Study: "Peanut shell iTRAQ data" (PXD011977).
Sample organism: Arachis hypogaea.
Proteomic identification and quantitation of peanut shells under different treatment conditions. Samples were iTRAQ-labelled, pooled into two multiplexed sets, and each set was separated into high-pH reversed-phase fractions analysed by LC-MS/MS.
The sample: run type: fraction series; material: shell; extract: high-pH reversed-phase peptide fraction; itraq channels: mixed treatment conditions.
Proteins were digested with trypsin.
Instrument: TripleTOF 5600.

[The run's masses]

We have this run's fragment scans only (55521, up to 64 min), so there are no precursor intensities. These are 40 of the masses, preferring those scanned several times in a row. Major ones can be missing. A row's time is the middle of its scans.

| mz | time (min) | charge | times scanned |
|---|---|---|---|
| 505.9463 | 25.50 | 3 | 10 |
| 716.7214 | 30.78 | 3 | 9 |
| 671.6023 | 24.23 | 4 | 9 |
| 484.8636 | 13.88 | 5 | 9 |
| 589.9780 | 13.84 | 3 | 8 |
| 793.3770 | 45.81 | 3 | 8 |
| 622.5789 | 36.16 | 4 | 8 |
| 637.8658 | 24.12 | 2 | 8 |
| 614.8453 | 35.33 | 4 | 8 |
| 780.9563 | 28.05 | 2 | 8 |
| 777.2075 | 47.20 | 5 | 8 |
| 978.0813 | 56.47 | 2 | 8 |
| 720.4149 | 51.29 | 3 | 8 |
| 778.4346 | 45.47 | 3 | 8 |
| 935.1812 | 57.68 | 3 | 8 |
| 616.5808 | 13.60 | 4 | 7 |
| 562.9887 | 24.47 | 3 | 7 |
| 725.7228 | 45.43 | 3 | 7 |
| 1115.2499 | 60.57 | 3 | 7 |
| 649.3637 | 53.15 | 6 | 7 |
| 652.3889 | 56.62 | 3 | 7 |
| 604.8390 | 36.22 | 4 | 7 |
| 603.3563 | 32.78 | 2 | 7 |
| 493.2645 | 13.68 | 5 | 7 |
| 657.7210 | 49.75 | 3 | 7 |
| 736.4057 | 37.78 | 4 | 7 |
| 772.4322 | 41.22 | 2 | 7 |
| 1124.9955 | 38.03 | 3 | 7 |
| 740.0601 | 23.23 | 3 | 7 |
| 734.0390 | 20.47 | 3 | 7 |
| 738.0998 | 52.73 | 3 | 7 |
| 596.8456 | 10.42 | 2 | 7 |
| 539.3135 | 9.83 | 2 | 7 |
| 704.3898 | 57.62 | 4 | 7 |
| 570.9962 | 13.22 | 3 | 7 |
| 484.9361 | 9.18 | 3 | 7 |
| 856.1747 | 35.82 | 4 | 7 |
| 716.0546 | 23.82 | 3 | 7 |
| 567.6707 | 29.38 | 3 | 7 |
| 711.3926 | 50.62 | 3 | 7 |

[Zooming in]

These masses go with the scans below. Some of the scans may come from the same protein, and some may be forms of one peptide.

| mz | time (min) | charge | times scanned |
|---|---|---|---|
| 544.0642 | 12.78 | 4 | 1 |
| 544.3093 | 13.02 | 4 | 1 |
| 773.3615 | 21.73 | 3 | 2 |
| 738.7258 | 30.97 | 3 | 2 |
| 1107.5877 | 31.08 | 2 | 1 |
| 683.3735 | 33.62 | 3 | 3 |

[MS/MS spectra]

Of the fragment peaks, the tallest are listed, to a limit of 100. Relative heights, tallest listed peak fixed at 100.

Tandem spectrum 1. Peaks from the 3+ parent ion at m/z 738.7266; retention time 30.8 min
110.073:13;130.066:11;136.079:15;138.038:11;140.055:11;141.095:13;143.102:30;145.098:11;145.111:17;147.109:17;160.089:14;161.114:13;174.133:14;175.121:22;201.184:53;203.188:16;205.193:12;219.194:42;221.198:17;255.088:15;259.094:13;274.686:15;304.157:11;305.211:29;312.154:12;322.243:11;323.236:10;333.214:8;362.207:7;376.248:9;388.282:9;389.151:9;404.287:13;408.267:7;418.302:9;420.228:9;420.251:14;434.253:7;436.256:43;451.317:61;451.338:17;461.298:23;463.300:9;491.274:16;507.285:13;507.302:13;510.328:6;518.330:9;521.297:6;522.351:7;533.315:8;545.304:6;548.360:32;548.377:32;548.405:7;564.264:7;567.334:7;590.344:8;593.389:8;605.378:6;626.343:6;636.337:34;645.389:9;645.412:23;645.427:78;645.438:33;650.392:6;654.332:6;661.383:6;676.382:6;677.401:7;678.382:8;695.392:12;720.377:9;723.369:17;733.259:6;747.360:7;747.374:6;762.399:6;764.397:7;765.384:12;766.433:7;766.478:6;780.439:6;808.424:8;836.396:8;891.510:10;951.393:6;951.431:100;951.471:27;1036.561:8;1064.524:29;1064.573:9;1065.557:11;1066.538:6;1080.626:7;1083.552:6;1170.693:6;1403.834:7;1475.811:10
ID: [iTRAQ8plex]-MAEEADLFGDSVPPK[iTRAQ8plex] (confidence 99%)
Source protein: Phosphotransferase (Ahy_B05g074721, A0A444YZK1)
Peak assignments: 951.431 (b6); 645.427 (y3); 451.317 (y1); 436.256 (b1); 636.337 (b3); 548.377 (y2); 305.211 (intact tag); 1064.524 (b7); 274.686 (y2++); 507.285 (b2); 765.384 (b4); 836.396 (b5); 808.424 (a5); 747.360 (b4-H2O)

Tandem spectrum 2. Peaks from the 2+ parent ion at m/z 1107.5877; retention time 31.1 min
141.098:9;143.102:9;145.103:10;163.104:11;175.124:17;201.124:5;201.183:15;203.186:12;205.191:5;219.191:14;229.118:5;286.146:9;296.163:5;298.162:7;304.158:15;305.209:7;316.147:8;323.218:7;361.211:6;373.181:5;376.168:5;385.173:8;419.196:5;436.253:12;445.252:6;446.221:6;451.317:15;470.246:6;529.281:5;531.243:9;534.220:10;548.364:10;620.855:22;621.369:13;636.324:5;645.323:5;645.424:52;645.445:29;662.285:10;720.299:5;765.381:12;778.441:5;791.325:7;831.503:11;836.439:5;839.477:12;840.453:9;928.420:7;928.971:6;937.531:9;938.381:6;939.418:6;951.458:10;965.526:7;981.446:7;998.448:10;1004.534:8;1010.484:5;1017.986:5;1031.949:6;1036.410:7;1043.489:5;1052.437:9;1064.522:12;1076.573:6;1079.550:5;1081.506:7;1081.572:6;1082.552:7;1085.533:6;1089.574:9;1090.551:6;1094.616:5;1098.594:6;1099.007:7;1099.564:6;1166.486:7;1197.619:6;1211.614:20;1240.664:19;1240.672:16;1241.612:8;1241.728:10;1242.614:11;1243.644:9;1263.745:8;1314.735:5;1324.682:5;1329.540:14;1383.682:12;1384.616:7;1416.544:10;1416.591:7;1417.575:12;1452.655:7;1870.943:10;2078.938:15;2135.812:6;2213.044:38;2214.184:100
Same neutral mass as scan 1, in a different charge state and at about the same time. Recurring here: that scan's b1, b3, b4, b7, y1, y2 and y3.
ID: [iTRAQ8plex]-MAEEADLFGDSVPPK[iTRAQ8plex] (confidence 99%)
Source protein: Phosphotransferase (Ahy_B05g074721, A0A444YZK1)
Peak assignments: 645.424 (y3); 1211.614 (b8); 451.317 (y1); 436.253 (b1); 765.381 (b4); 1064.522 (b7); 951.458 (b6); 548.364 (y2); 1263.745 (y9); 1452.655 (b11-H2O); 1098.594 (p-H2O++); 636.324 (b3)

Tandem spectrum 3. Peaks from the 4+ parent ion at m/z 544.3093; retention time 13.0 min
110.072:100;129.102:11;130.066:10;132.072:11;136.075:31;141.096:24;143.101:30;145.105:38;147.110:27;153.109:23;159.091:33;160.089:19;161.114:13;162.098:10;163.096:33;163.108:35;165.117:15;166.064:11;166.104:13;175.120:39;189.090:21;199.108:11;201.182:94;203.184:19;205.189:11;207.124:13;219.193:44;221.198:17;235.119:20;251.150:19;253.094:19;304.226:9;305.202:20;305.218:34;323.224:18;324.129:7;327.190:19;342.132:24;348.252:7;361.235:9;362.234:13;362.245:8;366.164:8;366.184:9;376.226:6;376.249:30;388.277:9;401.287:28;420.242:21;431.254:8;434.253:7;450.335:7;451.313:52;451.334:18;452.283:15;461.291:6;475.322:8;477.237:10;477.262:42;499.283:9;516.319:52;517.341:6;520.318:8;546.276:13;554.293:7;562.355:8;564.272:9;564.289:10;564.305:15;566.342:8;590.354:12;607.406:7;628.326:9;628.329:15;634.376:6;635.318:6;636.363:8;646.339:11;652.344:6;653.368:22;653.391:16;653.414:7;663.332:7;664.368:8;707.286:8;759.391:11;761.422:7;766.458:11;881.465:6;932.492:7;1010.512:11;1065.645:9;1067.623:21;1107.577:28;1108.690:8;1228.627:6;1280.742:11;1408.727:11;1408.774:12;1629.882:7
ID: [iTRAQ8plex]-GN[Deamidated]SAK[iTRAQ8plex]PEDLHDIIR (confidence 99%)
Source protein: urease (Ahy_A10g050566, A0A445B9Q6)
Peak assignments: 110.072 (imm(H)); 516.319 (y4); 477.262 (b2); 175.120 (y1); 1107.577 (y9); 401.287 (y3); 342.132 (internal PED); 653.368 (y5); 1067.623 (b5); 327.190 (y5++); 362.234 (b1); 546.276 (b3-H2O); 1408.774 (b8); 766.458 (y6); 1010.512 (y8); 564.289 (b3); 499.283 (y4-NH3); 554.293 (y9++); 761.422 (b9++)

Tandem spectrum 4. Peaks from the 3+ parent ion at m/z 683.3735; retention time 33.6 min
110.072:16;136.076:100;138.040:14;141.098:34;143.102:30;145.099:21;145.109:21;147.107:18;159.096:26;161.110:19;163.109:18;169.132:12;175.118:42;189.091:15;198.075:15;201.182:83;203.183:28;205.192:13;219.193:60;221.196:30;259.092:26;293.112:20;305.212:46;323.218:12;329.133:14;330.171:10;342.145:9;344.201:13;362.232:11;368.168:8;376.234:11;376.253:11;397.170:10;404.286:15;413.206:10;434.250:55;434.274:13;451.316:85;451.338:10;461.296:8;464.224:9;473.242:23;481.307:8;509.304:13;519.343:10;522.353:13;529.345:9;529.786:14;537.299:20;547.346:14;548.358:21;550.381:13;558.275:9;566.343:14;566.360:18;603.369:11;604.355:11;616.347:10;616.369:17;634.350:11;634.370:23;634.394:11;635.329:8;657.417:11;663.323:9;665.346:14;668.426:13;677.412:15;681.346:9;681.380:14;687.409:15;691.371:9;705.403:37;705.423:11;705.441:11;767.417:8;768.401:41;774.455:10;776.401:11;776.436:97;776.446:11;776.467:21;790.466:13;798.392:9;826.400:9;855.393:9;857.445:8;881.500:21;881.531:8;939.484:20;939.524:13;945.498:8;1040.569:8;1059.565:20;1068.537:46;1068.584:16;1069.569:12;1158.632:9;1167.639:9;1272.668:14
ID: [iTRAQ8plex]-EISAAYEVLSDDK[iTRAQ8plex] (confidence 99%)
Source protein: Chaperone protein DnaJ (Ahy_A07g037400, A0A445CIN8)
Peak assignments: 136.076 (imm(Y)); 451.316 (y1); 434.250 (b1); 305.212 (intact tag); 1068.537 (b7); 768.401 (y4); 705.403 (b4); 634.370 (b3); 881.500 (y5); 616.369 (b3-H2O); 677.412 (a4); 687.409 (b4-H2O); 566.343 (y2); 547.346 (b2); 681.380 (y3); 1272.668 (y8); 939.524 (b6); 776.446 (b5); 519.343 (a2); 1167.639 (b8)

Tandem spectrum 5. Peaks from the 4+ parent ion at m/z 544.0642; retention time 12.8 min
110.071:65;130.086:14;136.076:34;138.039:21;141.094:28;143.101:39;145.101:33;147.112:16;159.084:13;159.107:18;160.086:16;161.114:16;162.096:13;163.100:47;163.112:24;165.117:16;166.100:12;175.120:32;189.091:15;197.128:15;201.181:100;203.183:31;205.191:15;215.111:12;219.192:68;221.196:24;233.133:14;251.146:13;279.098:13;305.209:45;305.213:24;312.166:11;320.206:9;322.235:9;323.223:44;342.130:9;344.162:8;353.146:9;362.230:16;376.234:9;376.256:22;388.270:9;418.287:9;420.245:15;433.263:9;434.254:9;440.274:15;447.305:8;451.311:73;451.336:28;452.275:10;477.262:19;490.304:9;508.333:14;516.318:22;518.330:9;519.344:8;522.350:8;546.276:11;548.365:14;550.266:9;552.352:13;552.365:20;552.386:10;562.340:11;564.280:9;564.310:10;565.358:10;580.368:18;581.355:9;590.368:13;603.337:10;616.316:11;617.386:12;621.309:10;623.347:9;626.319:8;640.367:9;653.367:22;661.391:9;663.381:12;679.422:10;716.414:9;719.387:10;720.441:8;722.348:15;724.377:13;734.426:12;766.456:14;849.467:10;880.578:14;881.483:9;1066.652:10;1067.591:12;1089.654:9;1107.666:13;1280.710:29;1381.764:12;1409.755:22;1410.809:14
Against scan 3, this peptide measures about 0.98 Da lighter. Recurring here: that scan's b1, y1, y4, y5 and y6. Shifted by that mass: that scan's b5 to 1066.652.
ID: [iTRAQ8plex]-GNSAK[iTRAQ8plex]PEDLHDIIR (confidence 80%)
Source protein: urease (Ahy_A10g050566, A0A445B9Q6), if the peptide is right
Peak assignments: 110.071 (imm(H)); 175.120 (y1); 305.213 (intact tag); 516.318 (y4); 653.367 (y5); 362.230 (b1); 766.456 (y6); 546.276 (b3-NH3); 849.467 (y12++); 1066.652 (b5); 881.483 (y7)

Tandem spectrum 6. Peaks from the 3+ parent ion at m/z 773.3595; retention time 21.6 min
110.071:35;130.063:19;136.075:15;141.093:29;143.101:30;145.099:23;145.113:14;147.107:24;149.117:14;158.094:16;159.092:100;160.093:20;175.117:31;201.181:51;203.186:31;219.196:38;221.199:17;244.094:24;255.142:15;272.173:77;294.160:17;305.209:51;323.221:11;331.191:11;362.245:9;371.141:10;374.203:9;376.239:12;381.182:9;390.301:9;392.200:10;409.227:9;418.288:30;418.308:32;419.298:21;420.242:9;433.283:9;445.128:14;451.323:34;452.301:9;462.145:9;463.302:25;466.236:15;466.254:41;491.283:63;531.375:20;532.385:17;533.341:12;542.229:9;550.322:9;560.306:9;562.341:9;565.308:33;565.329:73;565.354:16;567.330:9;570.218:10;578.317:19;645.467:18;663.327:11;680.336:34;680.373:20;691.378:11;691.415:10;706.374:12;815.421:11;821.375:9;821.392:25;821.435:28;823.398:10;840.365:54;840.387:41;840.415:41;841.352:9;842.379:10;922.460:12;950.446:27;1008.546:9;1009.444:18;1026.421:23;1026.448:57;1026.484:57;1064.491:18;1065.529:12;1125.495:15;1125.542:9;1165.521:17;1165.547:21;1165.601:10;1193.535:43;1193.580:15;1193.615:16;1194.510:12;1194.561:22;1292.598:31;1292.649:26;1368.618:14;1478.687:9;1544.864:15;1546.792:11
ID: [iTRAQ8plex]-WSQDEGGEVWC[Carbamidomethyl]DVGHPR (confidence 99%)
Source protein: Uncharacterized protein (Ahy_A04g021572, A0A445DKS0)
Peak assignments: 159.092 (imm(W)); 272.173 (y2); 565.329 (y5); 491.283 (b1); 1026.448 (y8); 305.209 (intact tag); 1193.535 (b8); 840.387 (y7); 466.254 (y4); 110.071 (imm(H)); 680.336 (y6); 1292.598 (b9); 175.117 (y1); 950.446 (b5); 821.392 (b4); 463.302 (a1); 160.093 (imm(W) isotope); 578.317 (b2); 1064.491 (b7); 1009.444 (y8-NH3); 158.094 (y1-NH3); 255.142 (y2-NH3); 1368.618 (y12); 706.374 (b3); 663.327 (y6-NH3); 392.200 (y3-NH3); 1125.542 (y9); 462.145 (internal WC[Carbamidomethyl]D); 560.306 (b2-H2O); 409.227 (y3); 550.322 (a2); 1478.687 (b10)

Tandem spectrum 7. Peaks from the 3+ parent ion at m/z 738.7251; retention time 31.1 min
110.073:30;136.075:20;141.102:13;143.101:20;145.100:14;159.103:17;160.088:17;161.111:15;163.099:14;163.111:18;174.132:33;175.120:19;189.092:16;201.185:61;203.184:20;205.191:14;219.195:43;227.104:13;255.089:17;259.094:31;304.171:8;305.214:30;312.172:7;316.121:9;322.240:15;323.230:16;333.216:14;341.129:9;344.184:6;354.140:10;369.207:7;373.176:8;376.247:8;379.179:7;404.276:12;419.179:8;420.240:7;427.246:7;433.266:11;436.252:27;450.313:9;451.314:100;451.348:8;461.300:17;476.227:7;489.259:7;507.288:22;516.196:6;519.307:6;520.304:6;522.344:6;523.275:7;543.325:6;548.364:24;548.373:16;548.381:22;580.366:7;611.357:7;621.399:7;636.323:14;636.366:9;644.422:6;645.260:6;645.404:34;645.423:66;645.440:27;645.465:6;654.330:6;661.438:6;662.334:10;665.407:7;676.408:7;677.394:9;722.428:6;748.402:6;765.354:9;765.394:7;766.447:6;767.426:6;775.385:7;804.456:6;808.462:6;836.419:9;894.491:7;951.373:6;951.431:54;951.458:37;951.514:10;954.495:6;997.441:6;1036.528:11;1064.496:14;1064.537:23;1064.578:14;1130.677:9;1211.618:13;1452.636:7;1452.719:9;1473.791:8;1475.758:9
Same precursor as scan 1 and at about the same time. Shared peaks include that scan's b1, b2, b3, b6, b7, y1, y2 and y3.
ID: [iTRAQ8plex]-MAEEADLFGDSVPPK[iTRAQ8plex] (confidence 99%)
Source protein: Phosphotransferase (Ahy_B05g074721, A0A444YZK1)
Peak assignments: 451.314 (y1); 645.423 (y3); 951.431 (b6); 305.214 (intact tag); 436.252 (b1); 1064.537 (b7); 507.288 (b2); 548.373 (y2); 636.323 (b3); 1036.528 (a7); 836.419 (b5); 1452.636 (b11-H2O)

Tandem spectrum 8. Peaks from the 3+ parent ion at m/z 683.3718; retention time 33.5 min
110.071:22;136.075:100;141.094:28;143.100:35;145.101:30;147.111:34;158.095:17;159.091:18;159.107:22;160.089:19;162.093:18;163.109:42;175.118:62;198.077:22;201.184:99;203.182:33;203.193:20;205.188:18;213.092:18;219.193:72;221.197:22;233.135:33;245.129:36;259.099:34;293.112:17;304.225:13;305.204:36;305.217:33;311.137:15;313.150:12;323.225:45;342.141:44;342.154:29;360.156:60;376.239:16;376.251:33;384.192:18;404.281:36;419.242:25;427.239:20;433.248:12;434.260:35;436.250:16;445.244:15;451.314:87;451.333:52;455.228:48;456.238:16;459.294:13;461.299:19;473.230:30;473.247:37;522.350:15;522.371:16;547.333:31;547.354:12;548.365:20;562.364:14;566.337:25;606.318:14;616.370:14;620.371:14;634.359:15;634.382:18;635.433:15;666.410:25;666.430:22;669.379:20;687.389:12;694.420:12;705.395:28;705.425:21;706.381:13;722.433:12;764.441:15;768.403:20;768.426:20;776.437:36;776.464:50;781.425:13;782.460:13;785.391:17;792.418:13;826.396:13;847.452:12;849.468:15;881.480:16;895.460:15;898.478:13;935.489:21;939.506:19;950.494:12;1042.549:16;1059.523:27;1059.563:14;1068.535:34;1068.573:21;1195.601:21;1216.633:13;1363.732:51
Same precursor as scan 4 and at about the same time. Recurring here: scan 4's b3, b4, b5, b6, b7, y1, y2 and y4.
ID: [iTRAQ8plex]-EISAAYEVLSDDK[iTRAQ8plex] (confidence 99%)
Source protein: Chaperone protein DnaJ (Ahy_A07g037400, A0A445CIN8)
Peak assignments: 136.075 (imm(Y)); 451.314 (y1); 776.437 (b5); 434.260 (b1); 1068.535 (b7); 547.333 (b2); 705.395 (b4); 566.337 (y2); 768.403 (y4); 939.506 (b6); 634.382 (b3); 881.480 (y5); 616.370 (b3-H2O); 687.389 (b4-H2O)

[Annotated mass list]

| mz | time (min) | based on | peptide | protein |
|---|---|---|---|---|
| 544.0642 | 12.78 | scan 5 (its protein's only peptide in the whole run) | [iTRAQ8plex]-GNSAK[iTRAQ8plex]PEDLHDIIR (uncertain) | urease (A0A445B9Q6), if the peptide is right (rests on one peptide) |
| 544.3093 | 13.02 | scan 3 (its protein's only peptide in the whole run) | [iTRAQ8plex]-GN[Deamidated]SAK[iTRAQ8plex]PEDLHDIIR | urease (A0A445B9Q6) (rests on one peptide) |
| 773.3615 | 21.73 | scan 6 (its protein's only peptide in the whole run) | [iTRAQ8plex]-WSQDEGGEVWC[Carbamidomethyl]DVGHPR | Uncharacterized protein (A0A445DKS0) (rests on one peptide) |
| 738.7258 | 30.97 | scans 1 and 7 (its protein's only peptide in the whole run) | [iTRAQ8plex]-MAEEADLFGDSVPPK[iTRAQ8plex] | Phosphotransferase (A0A444YZK1) (rests on one peptide) |
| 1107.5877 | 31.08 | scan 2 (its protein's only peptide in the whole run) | [iTRAQ8plex]-MAEEADLFGDSVPPK[iTRAQ8plex] | Phosphotransferase (A0A444YZK1) (rests on one peptide) |
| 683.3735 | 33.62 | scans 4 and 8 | [iTRAQ8plex]-EISAAYEVLSDDK[iTRAQ8plex] | Chaperone protein DnaJ (A0A445CIN8) |